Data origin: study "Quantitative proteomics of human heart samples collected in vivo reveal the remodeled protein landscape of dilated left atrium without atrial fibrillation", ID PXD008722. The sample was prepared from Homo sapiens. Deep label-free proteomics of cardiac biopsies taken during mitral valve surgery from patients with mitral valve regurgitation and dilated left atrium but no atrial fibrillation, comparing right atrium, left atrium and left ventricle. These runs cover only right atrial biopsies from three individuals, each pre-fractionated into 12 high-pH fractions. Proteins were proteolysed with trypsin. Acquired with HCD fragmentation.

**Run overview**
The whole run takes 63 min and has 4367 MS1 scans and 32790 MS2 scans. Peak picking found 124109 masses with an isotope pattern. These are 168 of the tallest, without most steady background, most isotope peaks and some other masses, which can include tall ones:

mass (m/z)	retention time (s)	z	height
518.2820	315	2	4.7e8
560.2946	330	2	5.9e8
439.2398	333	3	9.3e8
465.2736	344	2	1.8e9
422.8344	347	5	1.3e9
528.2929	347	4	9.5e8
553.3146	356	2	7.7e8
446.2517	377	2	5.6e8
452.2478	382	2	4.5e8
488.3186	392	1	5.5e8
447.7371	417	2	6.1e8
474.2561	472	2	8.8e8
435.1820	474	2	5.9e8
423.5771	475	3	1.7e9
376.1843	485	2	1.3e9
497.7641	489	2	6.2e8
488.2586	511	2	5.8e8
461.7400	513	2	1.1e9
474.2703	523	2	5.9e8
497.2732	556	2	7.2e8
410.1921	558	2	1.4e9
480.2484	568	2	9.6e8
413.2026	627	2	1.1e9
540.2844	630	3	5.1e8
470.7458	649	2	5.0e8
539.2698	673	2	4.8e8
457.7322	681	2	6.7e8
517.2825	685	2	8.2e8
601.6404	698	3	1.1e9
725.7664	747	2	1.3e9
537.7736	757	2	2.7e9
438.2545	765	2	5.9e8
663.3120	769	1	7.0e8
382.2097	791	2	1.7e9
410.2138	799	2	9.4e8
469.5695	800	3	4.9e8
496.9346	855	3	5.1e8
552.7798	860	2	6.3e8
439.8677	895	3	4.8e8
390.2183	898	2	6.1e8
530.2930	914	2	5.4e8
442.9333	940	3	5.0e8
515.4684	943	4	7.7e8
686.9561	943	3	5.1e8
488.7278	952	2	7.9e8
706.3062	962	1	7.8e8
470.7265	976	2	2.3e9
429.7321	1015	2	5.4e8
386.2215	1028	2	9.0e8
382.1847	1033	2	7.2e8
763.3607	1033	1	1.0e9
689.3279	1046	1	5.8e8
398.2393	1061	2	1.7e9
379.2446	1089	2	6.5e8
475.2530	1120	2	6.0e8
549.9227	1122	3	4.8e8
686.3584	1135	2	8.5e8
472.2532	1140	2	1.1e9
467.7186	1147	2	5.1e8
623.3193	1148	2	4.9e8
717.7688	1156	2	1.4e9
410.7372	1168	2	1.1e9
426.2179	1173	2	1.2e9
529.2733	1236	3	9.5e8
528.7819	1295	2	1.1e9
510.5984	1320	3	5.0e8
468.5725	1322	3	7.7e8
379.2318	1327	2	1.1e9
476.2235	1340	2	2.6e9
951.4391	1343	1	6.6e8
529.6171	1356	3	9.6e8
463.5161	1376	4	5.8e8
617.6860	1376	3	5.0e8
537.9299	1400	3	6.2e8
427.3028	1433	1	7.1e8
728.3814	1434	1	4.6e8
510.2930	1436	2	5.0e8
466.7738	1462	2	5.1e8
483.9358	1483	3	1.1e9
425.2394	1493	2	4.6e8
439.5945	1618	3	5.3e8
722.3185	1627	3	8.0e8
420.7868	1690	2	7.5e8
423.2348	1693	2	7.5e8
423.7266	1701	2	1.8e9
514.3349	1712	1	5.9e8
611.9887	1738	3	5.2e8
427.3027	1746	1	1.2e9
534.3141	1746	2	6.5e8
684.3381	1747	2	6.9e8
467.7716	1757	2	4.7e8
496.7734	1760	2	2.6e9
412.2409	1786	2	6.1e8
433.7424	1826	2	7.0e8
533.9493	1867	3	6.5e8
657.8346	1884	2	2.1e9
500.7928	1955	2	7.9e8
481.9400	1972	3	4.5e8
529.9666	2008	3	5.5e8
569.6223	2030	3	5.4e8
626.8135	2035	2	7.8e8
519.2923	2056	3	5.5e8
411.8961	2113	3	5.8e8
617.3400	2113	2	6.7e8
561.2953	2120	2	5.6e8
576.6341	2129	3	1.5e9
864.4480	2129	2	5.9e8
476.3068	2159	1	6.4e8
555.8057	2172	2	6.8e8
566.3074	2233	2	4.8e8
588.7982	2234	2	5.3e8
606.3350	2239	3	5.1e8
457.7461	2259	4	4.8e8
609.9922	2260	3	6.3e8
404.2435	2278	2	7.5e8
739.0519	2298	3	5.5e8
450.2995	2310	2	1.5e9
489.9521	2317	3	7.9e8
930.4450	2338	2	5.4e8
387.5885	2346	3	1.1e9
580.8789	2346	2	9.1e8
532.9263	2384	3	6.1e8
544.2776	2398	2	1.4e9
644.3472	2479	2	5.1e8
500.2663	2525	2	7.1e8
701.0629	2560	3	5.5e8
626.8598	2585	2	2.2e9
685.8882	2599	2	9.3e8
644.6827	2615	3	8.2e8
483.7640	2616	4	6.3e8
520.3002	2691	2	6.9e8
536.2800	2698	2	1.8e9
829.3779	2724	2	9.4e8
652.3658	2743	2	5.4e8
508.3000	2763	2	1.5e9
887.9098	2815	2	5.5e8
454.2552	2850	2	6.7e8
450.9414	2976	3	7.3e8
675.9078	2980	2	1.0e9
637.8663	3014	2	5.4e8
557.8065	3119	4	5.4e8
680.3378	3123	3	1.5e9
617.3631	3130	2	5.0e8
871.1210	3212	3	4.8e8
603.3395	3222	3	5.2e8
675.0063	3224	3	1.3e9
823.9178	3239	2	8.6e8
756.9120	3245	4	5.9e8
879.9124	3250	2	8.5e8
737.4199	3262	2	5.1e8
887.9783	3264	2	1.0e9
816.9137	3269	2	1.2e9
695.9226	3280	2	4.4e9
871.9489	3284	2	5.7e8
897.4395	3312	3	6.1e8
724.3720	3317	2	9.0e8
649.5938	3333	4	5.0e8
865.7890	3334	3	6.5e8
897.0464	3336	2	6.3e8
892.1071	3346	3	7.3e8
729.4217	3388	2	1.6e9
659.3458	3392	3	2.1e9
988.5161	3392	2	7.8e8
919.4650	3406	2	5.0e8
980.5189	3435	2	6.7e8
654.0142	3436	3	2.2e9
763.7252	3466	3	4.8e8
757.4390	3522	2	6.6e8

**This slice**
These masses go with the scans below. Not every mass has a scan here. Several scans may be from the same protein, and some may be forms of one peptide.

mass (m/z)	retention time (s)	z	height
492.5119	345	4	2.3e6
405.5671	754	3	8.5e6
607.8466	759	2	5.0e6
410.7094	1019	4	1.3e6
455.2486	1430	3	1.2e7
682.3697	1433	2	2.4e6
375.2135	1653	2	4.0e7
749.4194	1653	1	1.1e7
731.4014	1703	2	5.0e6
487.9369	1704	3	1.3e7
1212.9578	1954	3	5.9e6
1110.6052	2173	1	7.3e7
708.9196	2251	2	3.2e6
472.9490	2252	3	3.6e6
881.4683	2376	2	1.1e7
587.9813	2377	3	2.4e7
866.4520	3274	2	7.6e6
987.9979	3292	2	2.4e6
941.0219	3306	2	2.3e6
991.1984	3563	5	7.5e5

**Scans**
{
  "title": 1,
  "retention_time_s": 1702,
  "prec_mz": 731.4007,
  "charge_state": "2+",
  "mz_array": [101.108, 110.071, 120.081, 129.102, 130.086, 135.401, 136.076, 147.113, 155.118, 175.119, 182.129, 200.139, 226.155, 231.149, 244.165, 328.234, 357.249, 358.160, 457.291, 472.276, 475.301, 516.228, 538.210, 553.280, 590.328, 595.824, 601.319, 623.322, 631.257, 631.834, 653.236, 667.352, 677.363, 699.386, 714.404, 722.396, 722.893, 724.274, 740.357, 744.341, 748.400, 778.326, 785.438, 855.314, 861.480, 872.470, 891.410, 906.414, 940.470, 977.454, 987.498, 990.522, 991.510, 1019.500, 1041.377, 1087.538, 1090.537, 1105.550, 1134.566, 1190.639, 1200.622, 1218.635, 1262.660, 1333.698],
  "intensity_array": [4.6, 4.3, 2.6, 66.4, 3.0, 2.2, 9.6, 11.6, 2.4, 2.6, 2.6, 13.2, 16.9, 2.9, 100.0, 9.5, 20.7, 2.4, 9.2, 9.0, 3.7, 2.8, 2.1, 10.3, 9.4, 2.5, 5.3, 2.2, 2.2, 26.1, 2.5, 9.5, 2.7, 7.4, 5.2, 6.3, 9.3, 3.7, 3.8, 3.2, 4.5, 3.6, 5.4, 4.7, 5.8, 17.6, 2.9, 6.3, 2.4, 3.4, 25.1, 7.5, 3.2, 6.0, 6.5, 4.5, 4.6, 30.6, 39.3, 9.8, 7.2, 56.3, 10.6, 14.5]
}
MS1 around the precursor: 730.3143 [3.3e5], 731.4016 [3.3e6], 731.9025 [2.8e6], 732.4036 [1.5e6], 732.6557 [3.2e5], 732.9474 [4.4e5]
Peak identities:
a1: 101.11
imm(F): 120.08
y1-H2O: 129.10
y1-NH3: 130.09
y1: 147.11
b2-H2O: 182.13
b2: 200.14
y2-H2O: 226.16
y2: 244.17
b3: 328.23
y3: 357.25
internal LED: 358.16
b4-H2O: 457.29
y4: 472.28
b4: 475.30
b10^2+: 553.28
b5: 590.33
y5: 601.32
y11-NH3^2+: 623.32
y11^2+: 631.83
y12^2+: 667.35
b6: 677.36
y6: 714.40
p-H2O^2+: 722.40
p-NH3^2+: 722.89
b7: 748.40
y7: 785.44
b8: 861.48
y8: 872.47
y9: 987.50
b9: 990.52
b10-H2O: 1087.54
b10: 1105.55
y10: 1134.57
a11: 1190.64
b11-H2O: 1200.62
b11: 1218.64
y11: 1262.66
y12: 1333.70
Best match: KAKFDSALEDLPK
Probability correct: 99%
Other possibilities: none

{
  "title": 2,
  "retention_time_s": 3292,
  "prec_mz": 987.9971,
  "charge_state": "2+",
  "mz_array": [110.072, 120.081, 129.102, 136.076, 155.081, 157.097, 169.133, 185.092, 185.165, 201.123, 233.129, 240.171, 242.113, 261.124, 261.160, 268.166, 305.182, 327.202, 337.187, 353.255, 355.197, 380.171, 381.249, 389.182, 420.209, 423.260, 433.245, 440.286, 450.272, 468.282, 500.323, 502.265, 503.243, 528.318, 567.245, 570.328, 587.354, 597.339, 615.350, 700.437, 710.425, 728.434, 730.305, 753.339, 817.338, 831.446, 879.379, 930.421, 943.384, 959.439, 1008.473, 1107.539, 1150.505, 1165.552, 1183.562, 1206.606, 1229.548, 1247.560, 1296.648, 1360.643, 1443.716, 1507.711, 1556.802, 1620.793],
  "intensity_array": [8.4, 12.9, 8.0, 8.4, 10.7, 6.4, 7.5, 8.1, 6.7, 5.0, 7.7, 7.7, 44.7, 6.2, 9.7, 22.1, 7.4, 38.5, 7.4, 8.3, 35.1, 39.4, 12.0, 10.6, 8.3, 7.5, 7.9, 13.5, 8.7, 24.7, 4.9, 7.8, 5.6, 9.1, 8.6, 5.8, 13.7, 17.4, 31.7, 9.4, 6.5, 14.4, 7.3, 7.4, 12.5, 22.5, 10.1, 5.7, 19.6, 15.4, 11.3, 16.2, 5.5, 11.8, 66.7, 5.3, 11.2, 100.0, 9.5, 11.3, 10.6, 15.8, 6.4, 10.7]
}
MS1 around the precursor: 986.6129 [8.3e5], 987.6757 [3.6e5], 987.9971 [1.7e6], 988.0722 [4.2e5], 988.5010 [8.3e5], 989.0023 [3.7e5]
Peak identities:
imm(F): 120.08
y1-H2O: 129.10
imm(Y): 136.08
internal PG: 155.08
a2: 157.10
b2: 185.09
internal LS: 201.12
b3: 242.11
internal IF: 261.16
internal PGI: 268.17
y3: 305.18
a4: 327.20
b4-H2O: 337.19
b4: 355.20
internal PGII: 381.25
y4: 420.21
a5: 440.29
b5-H2O: 450.27
b5: 468.28
y5-CH4SO: 503.24
internal PGIIF: 528.32
y5: 567.25
a6: 587.35
b6-H2O: 597.34
b6: 615.35
a7: 700.44
b7-H2O: 710.43
b7: 728.43
y6: 730.31
y7-CH4SO: 753.34
y7: 817.34
y8: 930.42
y10: 1150.51
y11-CH4SO: 1183.56
y11-H2O: 1229.55
y11: 1247.56
y12-CH4SO: 1296.65
y12: 1360.64
y13-CH4SO: 1443.72
y13: 1507.71
y14-CH4SO: 1556.80
y14: 1620.79
Best match: SPGIIFIPGYLSYM[Oxidation]N[Deamidated]GTK
Probability correct: 99%
Other possibilities: none

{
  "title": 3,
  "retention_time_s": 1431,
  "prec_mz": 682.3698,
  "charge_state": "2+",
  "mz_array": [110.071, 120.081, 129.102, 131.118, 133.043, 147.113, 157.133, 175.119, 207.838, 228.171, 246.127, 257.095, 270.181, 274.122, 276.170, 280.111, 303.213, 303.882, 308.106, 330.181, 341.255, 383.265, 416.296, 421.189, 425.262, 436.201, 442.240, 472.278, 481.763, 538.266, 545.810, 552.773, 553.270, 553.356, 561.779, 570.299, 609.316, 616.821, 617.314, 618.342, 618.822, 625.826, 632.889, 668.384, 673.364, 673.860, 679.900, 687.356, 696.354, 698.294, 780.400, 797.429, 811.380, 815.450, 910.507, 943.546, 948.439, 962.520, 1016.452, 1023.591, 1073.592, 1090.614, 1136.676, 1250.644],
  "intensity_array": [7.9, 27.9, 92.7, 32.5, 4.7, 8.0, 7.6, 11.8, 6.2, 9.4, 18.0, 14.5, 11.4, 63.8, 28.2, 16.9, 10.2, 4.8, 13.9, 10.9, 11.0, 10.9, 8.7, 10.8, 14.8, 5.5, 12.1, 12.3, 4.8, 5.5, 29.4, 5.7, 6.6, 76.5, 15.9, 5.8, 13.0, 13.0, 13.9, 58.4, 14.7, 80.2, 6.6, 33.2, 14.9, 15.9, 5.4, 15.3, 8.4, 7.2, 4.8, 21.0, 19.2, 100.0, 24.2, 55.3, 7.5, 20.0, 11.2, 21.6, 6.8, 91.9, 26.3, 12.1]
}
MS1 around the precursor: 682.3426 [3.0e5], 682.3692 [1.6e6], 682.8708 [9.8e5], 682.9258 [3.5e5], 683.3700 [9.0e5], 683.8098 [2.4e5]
Peak identities:
imm(H): 110.07
imm(F): 120.08
y1-H2O: 129.10
imm(C(cam)): 133.04
y1: 147.11
a2: 246.13
b2: 274.12
internal FK: 276.17
internal C[Carbamidomethyl]F-CO: 280.11
y2: 303.21
internal C[Carbamidomethyl]F: 308.11
y3: 416.30
b3: 421.19
internal C[Carbamidomethyl]FK: 436.20
y7^2+: 472.28
internal FKFD: 538.27
y8^2+: 545.81
y4: 553.36
b9^2+: 609.32
y9-H2O^2+: 616.82
y9-NH3^2+: 617.31
y9^2+: 625.83
y5: 668.38
p-H2O^2+: 673.36
p-NH3^2+: 673.86
b5: 696.35
b6: 811.38
y6: 815.45
y7: 943.55
b7: 948.44
y8-NH3: 1073.59
y8: 1090.61
y9: 1250.64
Best match: IC[Carbamidomethyl]FKFDHLRK
Probability correct: 99%
Other possibilities: none

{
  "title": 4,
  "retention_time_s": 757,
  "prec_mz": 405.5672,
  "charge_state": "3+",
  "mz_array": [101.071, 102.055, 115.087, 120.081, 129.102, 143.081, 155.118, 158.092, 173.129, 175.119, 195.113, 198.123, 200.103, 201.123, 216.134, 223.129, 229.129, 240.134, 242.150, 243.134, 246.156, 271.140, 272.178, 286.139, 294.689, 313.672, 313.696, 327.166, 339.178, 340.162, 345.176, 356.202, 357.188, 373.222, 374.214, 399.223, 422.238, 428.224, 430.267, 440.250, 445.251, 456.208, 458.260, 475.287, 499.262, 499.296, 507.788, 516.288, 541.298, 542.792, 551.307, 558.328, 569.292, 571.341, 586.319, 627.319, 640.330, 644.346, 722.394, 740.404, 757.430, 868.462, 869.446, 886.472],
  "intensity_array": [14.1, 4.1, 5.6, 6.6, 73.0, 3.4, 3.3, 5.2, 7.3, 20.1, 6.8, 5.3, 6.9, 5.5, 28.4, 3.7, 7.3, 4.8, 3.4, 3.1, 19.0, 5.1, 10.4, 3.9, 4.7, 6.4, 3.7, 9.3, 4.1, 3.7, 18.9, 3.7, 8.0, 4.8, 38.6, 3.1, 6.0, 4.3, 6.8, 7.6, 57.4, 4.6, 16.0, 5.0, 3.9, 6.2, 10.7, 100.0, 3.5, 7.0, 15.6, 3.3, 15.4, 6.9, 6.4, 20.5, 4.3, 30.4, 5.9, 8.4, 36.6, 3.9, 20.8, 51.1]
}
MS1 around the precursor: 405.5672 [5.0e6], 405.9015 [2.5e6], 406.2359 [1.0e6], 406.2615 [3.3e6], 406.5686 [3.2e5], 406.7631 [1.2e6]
Peak identities:
imm(Q): 101.07
imm(E): 102.06
internal AA-CO: 115.09
internal AA: 143.08
y1-NH3: 158.09
a2: 173.13
y1: 175.12
internal SK-H2O: 198.12
internal QA: 200.10
b2: 201.12
internal SK: 216.13
y4^2+: 223.13
y2-NH3: 229.13
internal LQ: 242.15
internal EL: 243.13
y2: 246.16
internal QAA: 271.14
internal SKE-H2O: 327.17
internal SKE: 345.18
y3-H2O: 356.20
y3-NH3: 357.19
y3: 374.21
y4-NH3: 428.22
a4: 430.27
b4-H2O: 440.25
y4: 445.25
b4: 458.26
y5-NH3: 499.26
y9^2+: 507.79
y5: 516.29
y10-NH3^2+: 542.79
y10^2+: 551.31
b5: 571.34
y6-NH3: 627.32
y6: 644.35
y7-NH3: 740.40
y7: 757.43
y8-H2O: 868.46
y8-NH3: 869.45
y8: 886.47
Best match: LSKELQAAQAR
Probability correct: 99%
Other possibilities: none

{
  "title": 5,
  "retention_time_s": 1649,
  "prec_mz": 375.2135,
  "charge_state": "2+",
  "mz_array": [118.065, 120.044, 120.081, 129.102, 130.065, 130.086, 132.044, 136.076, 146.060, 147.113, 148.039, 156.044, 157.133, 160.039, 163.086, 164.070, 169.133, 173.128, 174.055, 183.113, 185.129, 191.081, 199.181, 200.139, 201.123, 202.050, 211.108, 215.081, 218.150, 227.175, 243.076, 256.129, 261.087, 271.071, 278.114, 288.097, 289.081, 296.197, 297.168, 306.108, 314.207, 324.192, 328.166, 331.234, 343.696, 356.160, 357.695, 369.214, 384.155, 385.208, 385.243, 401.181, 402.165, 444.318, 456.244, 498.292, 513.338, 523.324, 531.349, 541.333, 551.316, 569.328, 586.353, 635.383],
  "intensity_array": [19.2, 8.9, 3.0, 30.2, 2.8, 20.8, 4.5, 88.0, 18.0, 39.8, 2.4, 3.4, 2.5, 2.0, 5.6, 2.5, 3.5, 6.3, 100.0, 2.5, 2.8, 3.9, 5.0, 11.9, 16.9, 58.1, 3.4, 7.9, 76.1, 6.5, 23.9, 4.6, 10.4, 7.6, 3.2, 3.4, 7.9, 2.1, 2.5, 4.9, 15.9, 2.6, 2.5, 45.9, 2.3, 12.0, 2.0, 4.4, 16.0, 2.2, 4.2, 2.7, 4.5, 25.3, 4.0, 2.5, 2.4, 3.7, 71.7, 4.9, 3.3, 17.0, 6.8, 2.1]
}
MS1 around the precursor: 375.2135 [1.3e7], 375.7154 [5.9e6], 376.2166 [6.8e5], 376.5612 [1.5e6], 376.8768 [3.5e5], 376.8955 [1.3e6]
Peak identities:
y1-H2O: 129.10
y1-NH3: 130.09
y1: 147.11
y2-H2O: 200.14
y2-NH3: 201.12
y2: 218.15
a3: 278.11
b3-H2O: 288.10
b3: 306.11
y3-NH3: 314.21
y3: 331.23
internal ASLL: 385.24
b4-H2O: 401.18
y4: 444.32
y5-H2O: 513.34
y5: 531.35
Best match: M[Oxidation]ASLLAK
Probability correct: 98%
Other possibilities: none

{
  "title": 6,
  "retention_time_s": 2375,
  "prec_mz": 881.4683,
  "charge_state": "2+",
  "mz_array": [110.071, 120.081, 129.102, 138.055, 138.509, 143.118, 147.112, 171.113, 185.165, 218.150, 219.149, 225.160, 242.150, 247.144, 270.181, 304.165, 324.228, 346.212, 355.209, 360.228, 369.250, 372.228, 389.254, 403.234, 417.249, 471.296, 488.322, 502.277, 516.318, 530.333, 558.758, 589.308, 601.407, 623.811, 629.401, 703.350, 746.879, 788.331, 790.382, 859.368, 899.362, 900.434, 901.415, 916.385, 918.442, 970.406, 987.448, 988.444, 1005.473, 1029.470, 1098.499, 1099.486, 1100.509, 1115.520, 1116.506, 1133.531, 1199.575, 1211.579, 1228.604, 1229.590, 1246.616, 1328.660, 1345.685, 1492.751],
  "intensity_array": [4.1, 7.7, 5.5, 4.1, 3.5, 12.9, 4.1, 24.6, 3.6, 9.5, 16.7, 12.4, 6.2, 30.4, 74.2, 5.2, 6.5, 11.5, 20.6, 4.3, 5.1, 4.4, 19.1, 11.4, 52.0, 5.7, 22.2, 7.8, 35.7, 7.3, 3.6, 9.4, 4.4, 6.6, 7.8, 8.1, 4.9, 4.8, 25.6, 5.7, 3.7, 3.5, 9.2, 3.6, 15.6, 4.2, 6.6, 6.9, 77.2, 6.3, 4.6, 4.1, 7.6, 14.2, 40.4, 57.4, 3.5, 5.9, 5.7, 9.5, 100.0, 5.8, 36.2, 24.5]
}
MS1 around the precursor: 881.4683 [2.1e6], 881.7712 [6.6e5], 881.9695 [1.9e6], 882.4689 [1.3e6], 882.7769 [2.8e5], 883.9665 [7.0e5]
Peak identities:
imm(H): 110.07
imm(F): 120.08
y1-H2O: 129.10
a2: 143.12
y1: 147.11
b2: 171.11
y2: 218.15
internal VF-CO: 219.15
internal IQ: 242.15
internal VF: 247.14
b3: 270.18
internal VFV: 346.21
y3: 355.21
internal IVF: 360.23
a4: 389.25
b4: 417.25
a5: 488.32
y4: 502.28
b5: 516.32
y10-NH3^2+: 558.76
y5: 589.31
a6: 601.41
y11^2+: 623.81
b6: 629.40
y6: 703.35
y13^2+: 746.88
y7: 790.38
y8-H2O: 900.43
y8-NH3: 901.42
y8: 918.44
y9-NH3: 988.44
y9: 1005.47
y10-H2O: 1115.52
y10-NH3: 1116.51
y10: 1133.53
y11-H2O: 1228.60
y11-NH3: 1229.59
y11: 1246.62
y12-NH3: 1328.66
y12: 1345.69
y13: 1492.75
Best match: GIVFVIQSQSNSFHAK
Probability correct: 99%
Other possibilities: none

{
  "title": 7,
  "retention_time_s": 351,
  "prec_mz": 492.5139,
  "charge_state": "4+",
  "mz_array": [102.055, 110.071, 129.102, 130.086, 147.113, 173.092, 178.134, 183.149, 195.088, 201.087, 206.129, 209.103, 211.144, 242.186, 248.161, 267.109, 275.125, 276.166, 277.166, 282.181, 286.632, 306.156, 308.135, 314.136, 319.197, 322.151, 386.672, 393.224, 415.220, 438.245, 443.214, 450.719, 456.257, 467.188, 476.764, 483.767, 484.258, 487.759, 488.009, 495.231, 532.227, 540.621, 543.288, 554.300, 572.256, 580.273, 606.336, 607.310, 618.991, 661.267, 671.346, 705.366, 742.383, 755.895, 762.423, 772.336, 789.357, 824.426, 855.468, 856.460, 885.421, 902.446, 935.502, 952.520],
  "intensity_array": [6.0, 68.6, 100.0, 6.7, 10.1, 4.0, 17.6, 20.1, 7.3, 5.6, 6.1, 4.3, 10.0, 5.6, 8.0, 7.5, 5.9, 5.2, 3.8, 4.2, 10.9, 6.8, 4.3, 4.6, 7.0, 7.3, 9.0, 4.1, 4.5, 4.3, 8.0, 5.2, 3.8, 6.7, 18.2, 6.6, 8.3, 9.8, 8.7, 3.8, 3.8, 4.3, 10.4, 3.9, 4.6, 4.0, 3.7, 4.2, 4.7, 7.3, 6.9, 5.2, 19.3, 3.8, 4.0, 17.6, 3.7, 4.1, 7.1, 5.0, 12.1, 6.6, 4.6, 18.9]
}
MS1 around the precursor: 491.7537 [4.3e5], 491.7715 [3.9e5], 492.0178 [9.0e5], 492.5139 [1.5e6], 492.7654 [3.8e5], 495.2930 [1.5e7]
Peak identities:
imm(E): 102.06
y1-H2O: 129.10
y1-NH3: 130.09
y1: 147.11
a2: 173.09
b2: 201.09
a4: 415.22
b4: 443.21
p-H2O^4+: 488.01
b5: 572.26
Best match: AQ[Deamidated]ELEAKMKWTNLLYK
Probability correct: 70%
Other possibilities: none

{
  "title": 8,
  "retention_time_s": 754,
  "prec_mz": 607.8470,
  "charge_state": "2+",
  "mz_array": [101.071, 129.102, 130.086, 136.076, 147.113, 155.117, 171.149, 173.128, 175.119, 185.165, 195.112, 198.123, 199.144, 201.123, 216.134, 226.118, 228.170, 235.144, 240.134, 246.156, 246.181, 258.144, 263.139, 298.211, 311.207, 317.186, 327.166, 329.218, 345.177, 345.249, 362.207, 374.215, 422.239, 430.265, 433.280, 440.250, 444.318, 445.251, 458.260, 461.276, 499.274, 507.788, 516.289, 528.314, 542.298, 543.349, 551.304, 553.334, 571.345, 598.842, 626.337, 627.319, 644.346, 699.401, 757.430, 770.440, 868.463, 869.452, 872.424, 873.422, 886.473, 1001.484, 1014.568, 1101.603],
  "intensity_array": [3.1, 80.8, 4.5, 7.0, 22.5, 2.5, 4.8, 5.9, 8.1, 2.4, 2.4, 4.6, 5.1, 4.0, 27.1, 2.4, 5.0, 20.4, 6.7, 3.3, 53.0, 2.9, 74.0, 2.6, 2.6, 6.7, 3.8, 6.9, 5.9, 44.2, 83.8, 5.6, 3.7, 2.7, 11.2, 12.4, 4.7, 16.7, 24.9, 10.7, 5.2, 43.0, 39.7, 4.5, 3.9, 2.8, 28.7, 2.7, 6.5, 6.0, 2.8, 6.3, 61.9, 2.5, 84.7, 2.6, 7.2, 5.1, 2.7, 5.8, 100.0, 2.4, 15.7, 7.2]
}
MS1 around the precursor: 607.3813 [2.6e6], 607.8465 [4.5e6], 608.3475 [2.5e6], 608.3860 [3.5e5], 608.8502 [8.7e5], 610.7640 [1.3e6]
Same neutral mass as scan 4, at another charge and at about the same time. Shared peaks include that scan's y3, y4, y5, y6, y7, y8, y9^2+ and y10^2+.
Peak identities:
imm(Q): 101.07
a2: 173.13
y1: 175.12
internal SK-H2O: 198.12
b2: 201.12
internal SK: 216.13
internal KE-H2O: 240.13
y2: 246.16
internal KE: 258.14
b3-H2O: 311.21
internal SKE-H2O: 327.17
b3: 329.22
internal SKE: 345.18
y3: 374.22
a4: 430.27
b4-H2O: 440.25
y4: 445.25
b4: 458.26
y9-NH3^2+: 499.27
y9^2+: 507.79
y5: 516.29
y10-H2O^2+: 542.30
a5: 543.35
y10^2+: 551.30
b5-H2O: 553.33
b5: 571.35
p-H2O^2+: 598.84
y6-NH3: 627.32
y6: 644.35
b6: 699.40
y7: 757.43
b7: 770.44
y8-H2O: 868.46
y8-NH3: 869.45
y8: 886.47
y9: 1014.57
y10: 1101.60
Best match: LSKELQAAQAR
Probability correct: 99%
Other possibilities: none

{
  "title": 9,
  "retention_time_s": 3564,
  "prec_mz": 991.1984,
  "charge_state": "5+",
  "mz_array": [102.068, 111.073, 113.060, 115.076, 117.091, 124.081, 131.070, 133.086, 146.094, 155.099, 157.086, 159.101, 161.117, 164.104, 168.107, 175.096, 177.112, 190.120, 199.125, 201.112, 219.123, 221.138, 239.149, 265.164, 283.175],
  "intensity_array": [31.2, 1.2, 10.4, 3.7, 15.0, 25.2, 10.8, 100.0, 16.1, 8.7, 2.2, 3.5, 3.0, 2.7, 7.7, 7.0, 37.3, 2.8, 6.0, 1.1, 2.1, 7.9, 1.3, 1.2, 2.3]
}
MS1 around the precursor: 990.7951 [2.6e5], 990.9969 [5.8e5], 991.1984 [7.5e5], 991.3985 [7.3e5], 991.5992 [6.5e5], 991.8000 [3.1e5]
Peak identities: none
Best match: no peptide assigned

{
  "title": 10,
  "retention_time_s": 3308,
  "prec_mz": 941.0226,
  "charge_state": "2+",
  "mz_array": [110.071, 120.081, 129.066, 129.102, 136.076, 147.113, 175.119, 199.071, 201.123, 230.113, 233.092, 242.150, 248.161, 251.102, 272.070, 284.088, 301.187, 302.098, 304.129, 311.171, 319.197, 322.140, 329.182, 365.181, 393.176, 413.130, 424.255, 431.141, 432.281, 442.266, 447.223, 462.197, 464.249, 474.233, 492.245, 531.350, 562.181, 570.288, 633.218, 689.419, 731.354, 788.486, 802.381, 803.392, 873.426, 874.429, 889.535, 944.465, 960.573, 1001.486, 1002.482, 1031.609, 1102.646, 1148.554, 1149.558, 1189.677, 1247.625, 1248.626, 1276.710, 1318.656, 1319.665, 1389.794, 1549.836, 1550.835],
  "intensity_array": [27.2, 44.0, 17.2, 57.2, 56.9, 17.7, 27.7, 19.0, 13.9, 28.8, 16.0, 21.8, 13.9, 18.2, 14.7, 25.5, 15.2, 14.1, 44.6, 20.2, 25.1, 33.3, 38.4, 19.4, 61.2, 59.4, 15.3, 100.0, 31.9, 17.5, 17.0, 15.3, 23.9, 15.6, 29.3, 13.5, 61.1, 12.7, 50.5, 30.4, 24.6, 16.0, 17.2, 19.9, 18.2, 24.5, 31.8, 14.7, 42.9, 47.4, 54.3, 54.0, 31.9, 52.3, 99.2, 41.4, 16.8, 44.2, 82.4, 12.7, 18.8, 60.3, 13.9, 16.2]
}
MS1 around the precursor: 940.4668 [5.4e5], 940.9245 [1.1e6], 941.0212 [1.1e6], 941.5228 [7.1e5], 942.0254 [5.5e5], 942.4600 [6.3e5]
Peak identities:
y1-H2O: 129.10
imm(Y): 136.08
y1: 147.11
internal SAA: 230.11
b2-H2O: 233.09
internal AAV: 242.15
y2: 248.16
b2: 251.10
y3-H2O: 301.19
b3-H2O: 304.13
y3: 319.20
b3: 322.14
internal SAAV: 329.18
a4: 365.18
b4: 393.18
y4: 432.28
a5: 464.25
b5-H2O: 474.23
b5: 492.25
y5: 531.35
y7: 689.42
y8: 788.49
y9: 889.54
y10: 960.57
y11: 1031.61
y12: 1102.65
y13: 1189.68
y14: 1276.71
y15: 1389.79
Best match: YSAAVLSSAAATVSAVIATK
Probability correct: 99%
Other possibilities: none

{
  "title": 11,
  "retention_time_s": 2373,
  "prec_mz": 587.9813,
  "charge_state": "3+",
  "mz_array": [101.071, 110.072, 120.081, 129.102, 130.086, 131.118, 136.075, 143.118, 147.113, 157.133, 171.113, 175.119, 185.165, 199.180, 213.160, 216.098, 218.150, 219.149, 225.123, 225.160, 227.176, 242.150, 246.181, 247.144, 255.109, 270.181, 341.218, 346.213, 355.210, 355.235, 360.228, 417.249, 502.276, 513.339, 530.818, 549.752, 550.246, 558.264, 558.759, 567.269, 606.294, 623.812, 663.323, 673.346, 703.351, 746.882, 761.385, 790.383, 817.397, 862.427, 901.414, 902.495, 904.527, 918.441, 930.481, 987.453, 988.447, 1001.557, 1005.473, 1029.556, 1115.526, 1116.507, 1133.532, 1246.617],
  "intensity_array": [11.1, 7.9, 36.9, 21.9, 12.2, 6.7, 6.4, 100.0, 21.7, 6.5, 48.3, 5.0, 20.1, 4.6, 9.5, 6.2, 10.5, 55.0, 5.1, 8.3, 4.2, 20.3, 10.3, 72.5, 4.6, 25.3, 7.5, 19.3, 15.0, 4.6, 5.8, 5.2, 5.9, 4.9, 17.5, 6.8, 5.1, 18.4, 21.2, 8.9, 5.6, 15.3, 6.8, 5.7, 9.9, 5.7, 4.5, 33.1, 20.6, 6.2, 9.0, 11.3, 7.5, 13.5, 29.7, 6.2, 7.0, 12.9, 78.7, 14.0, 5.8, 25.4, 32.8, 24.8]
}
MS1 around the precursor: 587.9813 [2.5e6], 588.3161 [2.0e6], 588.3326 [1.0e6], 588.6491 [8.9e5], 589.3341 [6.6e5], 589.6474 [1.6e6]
Same neutral mass as scan 6, at another charge and at about the same time. Recurring here: that scan's y6, y7, y8, y9, y10, y11, y11^2+ and y13^2+.
Peak identities:
imm(Q): 101.07
imm(H): 110.07
imm(F): 120.08
y1-H2O: 129.10
y1-NH3: 130.09
a2: 143.12
y1: 147.11
b2: 171.11
internal IV-CO: 185.17
internal IV: 213.16
internal QS: 216.10
y2: 218.15
internal VF-CO: 219.15
internal IQ: 242.15
internal VF: 247.14
b3: 270.18
internal VIQ: 341.22
internal VFV: 346.21
y3: 355.21
internal IVF: 360.23
b4: 417.25
y4: 502.28
y10-H2O^2+: 558.26
y10-NH3^2+: 558.76
y10^2+: 567.27
y11^2+: 623.81
y12^2+: 673.35
y6: 703.35
y13^2+: 746.88
y7: 790.38
y8-NH3: 901.41
y8: 918.44
y9-NH3: 988.45
y9: 1005.47
y10-H2O: 1115.53
y10-NH3: 1116.51
y10: 1133.53
y11: 1246.62
Best match: GIVFVIQSQSNSFHAK
Probability correct: 99%
Other possibilities: none

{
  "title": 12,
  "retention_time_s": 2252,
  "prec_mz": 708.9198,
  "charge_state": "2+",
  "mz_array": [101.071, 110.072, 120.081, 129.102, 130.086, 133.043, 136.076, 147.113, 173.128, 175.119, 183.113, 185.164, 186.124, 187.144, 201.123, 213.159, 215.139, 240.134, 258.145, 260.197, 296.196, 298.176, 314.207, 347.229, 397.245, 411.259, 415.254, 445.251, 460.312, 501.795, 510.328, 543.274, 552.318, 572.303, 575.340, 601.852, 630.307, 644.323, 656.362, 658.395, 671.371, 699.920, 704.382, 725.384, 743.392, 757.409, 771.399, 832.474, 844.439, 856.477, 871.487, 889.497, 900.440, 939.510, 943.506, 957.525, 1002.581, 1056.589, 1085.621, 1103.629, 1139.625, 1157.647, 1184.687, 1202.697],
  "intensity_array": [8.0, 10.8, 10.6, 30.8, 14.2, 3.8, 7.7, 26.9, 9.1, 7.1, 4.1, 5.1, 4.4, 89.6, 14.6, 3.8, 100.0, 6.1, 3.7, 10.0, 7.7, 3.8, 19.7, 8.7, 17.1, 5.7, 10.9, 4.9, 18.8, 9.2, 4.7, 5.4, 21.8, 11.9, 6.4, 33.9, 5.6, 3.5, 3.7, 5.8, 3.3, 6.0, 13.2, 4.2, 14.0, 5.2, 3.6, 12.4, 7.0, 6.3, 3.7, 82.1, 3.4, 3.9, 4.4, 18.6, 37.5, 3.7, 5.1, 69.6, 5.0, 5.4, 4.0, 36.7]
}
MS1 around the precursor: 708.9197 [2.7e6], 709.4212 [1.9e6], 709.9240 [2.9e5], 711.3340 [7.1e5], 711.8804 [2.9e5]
Peak identities:
y1-H2O: 129.10
y1-NH3: 130.09
y1: 147.11
internal VT-CO: 173.13
internal VT-H2O: 183.11
internal LV-CO: 185.16
internal GK: 186.12
a2: 187.14
internal VT: 201.12
internal LV: 213.16
b2: 215.14
internal KE-H2O: 240.13
internal KE: 258.15
y2: 260.20
b3-H2O: 296.20
b3: 314.21
y3: 347.23
b4-H2O: 397.25
b4: 415.25
y8^2+: 445.25
y4: 460.31
y9^2+: 501.80
b5-H2O: 510.33
y10^2+: 552.32
y5: 575.34
y11^2+: 601.85
y12^2+: 658.40
p-H2O^2+: 699.92
y6: 704.38
y7: 832.47
y8-H2O: 871.49
y8: 889.50
b9-H2O: 939.51
b9: 957.53
y9: 1002.58
y10-H2O: 1085.62
y10: 1103.63
b11-H2O: 1139.63
b11: 1157.65
y11-H2O: 1184.69
y11: 1202.70
Best match: TLVTLGKEDLSIK
Probability correct: 99%
Other possibilities: none

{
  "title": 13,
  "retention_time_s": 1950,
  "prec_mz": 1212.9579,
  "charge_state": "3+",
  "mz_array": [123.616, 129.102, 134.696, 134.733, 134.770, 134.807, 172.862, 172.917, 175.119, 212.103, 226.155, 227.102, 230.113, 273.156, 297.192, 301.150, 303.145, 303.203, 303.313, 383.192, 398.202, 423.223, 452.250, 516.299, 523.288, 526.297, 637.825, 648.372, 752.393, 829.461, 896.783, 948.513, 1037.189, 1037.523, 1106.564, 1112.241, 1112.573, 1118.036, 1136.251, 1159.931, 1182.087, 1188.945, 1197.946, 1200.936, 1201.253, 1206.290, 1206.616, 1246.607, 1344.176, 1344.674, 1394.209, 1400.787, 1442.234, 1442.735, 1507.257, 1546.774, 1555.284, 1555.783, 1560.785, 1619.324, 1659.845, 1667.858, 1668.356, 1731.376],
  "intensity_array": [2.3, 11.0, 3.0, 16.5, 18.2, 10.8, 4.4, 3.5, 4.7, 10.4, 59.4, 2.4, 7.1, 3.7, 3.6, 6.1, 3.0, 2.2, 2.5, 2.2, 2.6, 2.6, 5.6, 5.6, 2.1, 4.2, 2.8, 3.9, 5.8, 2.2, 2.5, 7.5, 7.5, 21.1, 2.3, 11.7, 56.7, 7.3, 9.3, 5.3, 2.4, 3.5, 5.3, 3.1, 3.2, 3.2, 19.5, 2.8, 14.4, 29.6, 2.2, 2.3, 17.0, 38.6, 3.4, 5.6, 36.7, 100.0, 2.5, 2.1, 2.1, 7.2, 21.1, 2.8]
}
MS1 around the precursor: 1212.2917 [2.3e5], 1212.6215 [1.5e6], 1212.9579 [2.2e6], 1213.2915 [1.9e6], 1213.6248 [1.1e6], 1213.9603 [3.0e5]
Peak identities:
y1: 175.12
b3-H2O: 212.10
b3: 230.11
a4: 273.16
internal APK: 297.19
b4: 301.15
b5: 398.20
internal PEPV: 423.22
internal PKPE: 452.25
y4: 516.30
b11^2+: 523.29
b6: 526.30
y11^2+: 637.83
internal PKPEPV: 648.37
b8: 752.39
y7: 829.46
b10: 948.51
y20^2+: 1118.04
y21^2+: 1182.09
p-H2O^3+: 1206.29
p-NH3^3+: 1206.62
y24^2+: 1344.18
y24^2+ isotope: 1344.67
b14: 1400.79
y26^2+: 1442.23
y26^2+ isotope: 1442.74
y28-NH3^2+: 1546.77
y28^2+: 1555.28
y28^2+ isotope: 1555.78
y29^2+: 1619.32
y30^2+: 1667.86
y30^2+ isotope: 1668.36
Best match: ASAAPKPEPVPVQKPTVTSVC[Carbamidomethyl]SETSQELAEGQRR at M+2
Probability correct: 90%
Other possibilities: none

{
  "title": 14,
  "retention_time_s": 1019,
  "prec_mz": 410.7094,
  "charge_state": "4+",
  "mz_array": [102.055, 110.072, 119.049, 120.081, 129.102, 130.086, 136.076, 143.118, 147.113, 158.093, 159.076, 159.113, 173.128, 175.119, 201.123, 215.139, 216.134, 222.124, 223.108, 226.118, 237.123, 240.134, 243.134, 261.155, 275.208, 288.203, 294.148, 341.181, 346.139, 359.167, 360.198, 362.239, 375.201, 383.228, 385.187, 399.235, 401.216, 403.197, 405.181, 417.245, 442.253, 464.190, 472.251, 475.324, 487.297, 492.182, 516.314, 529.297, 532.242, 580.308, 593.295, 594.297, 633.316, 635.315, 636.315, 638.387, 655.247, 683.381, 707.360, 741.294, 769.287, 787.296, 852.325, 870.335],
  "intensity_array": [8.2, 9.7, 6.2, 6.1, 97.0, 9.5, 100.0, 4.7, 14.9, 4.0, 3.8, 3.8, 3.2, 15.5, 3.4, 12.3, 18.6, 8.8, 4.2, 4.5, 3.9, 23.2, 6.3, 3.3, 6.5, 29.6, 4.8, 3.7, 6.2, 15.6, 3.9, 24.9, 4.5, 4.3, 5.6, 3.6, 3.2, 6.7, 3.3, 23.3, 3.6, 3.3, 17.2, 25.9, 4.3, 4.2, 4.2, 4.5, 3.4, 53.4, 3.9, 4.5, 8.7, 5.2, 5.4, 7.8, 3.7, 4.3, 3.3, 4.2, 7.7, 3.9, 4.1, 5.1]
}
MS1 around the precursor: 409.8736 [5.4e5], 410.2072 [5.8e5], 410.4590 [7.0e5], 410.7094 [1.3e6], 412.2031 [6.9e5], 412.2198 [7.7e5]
Peak identities:
imm(E): 102.06
imm(H): 110.07
y1-H2O: 129.10
y1-NH3: 130.09
imm(Y): 136.08
y1: 147.11
y4^3+: 159.11
a2: 215.14
b2: 243.13
y2: 275.21
y3: 362.24
y4: 475.32
y5: 638.39
Best match: LEENHYNTYISKK at M+1
Probability correct: 99%
Other possibilities: none

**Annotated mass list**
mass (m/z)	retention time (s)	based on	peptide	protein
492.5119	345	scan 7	AQ[Deamidated]ELEAKMKWTNLLYK (uncertain)	SURF6, if the peptide is right
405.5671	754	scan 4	LSKELQAAQAR	APOE
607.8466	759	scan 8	LSKELQAAQAR	APOE
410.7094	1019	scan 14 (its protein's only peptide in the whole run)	LEENHYNTYISKK at M+1	FGF1 (rests on one peptide)
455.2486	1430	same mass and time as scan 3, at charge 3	IC[Carbamidomethyl]FKFDHLRK	CAPZA2
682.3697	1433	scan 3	IC[Carbamidomethyl]FKFDHLRK	CAPZA2
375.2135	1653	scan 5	M[Oxidation]ASLLAK	SURF6
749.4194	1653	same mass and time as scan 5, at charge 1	M[Oxidation]ASLLAK	SURF6
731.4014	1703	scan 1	KAKFDSALEDLPK	PDLIM5
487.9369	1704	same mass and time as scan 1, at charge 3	KAKFDSALEDLPK	PDLIM5
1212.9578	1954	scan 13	ASAAPKPEPVPVQKPTVTSVC[Carbamidomethyl]SETSQELAEGQRR at M+2	PDLIM5 (or a close relative)
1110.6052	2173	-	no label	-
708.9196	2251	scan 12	TLVTLGKEDLSIK	PDK3
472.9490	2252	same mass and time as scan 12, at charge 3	TLVTLGKEDLSIK	PDK3
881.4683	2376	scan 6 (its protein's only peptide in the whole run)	GIVFVIQSQSNSFHAK	B3GLCT (rests on one peptide)
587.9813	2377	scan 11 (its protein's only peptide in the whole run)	GIVFVIQSQSNSFHAK	B3GLCT (rests on one peptide)
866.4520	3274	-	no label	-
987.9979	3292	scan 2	SPGIIFIPGYLSYM[Oxidation]N[Deamidated]GTK	ABHD10
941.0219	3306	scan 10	YSAAVLSSAAATVSAVIATK	PDLIM5
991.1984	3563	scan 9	no label	-

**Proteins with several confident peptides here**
- Scans 1, 10 and 13: 3 peptides of Isoform 6 of PDZ and LIM domain protein 5 (PDLIM5, Q96HC4-6). These scans cover residues 84-117, 202-214 and 271-290 of its 625 residues. 1 of the peptides could also come from a close relative.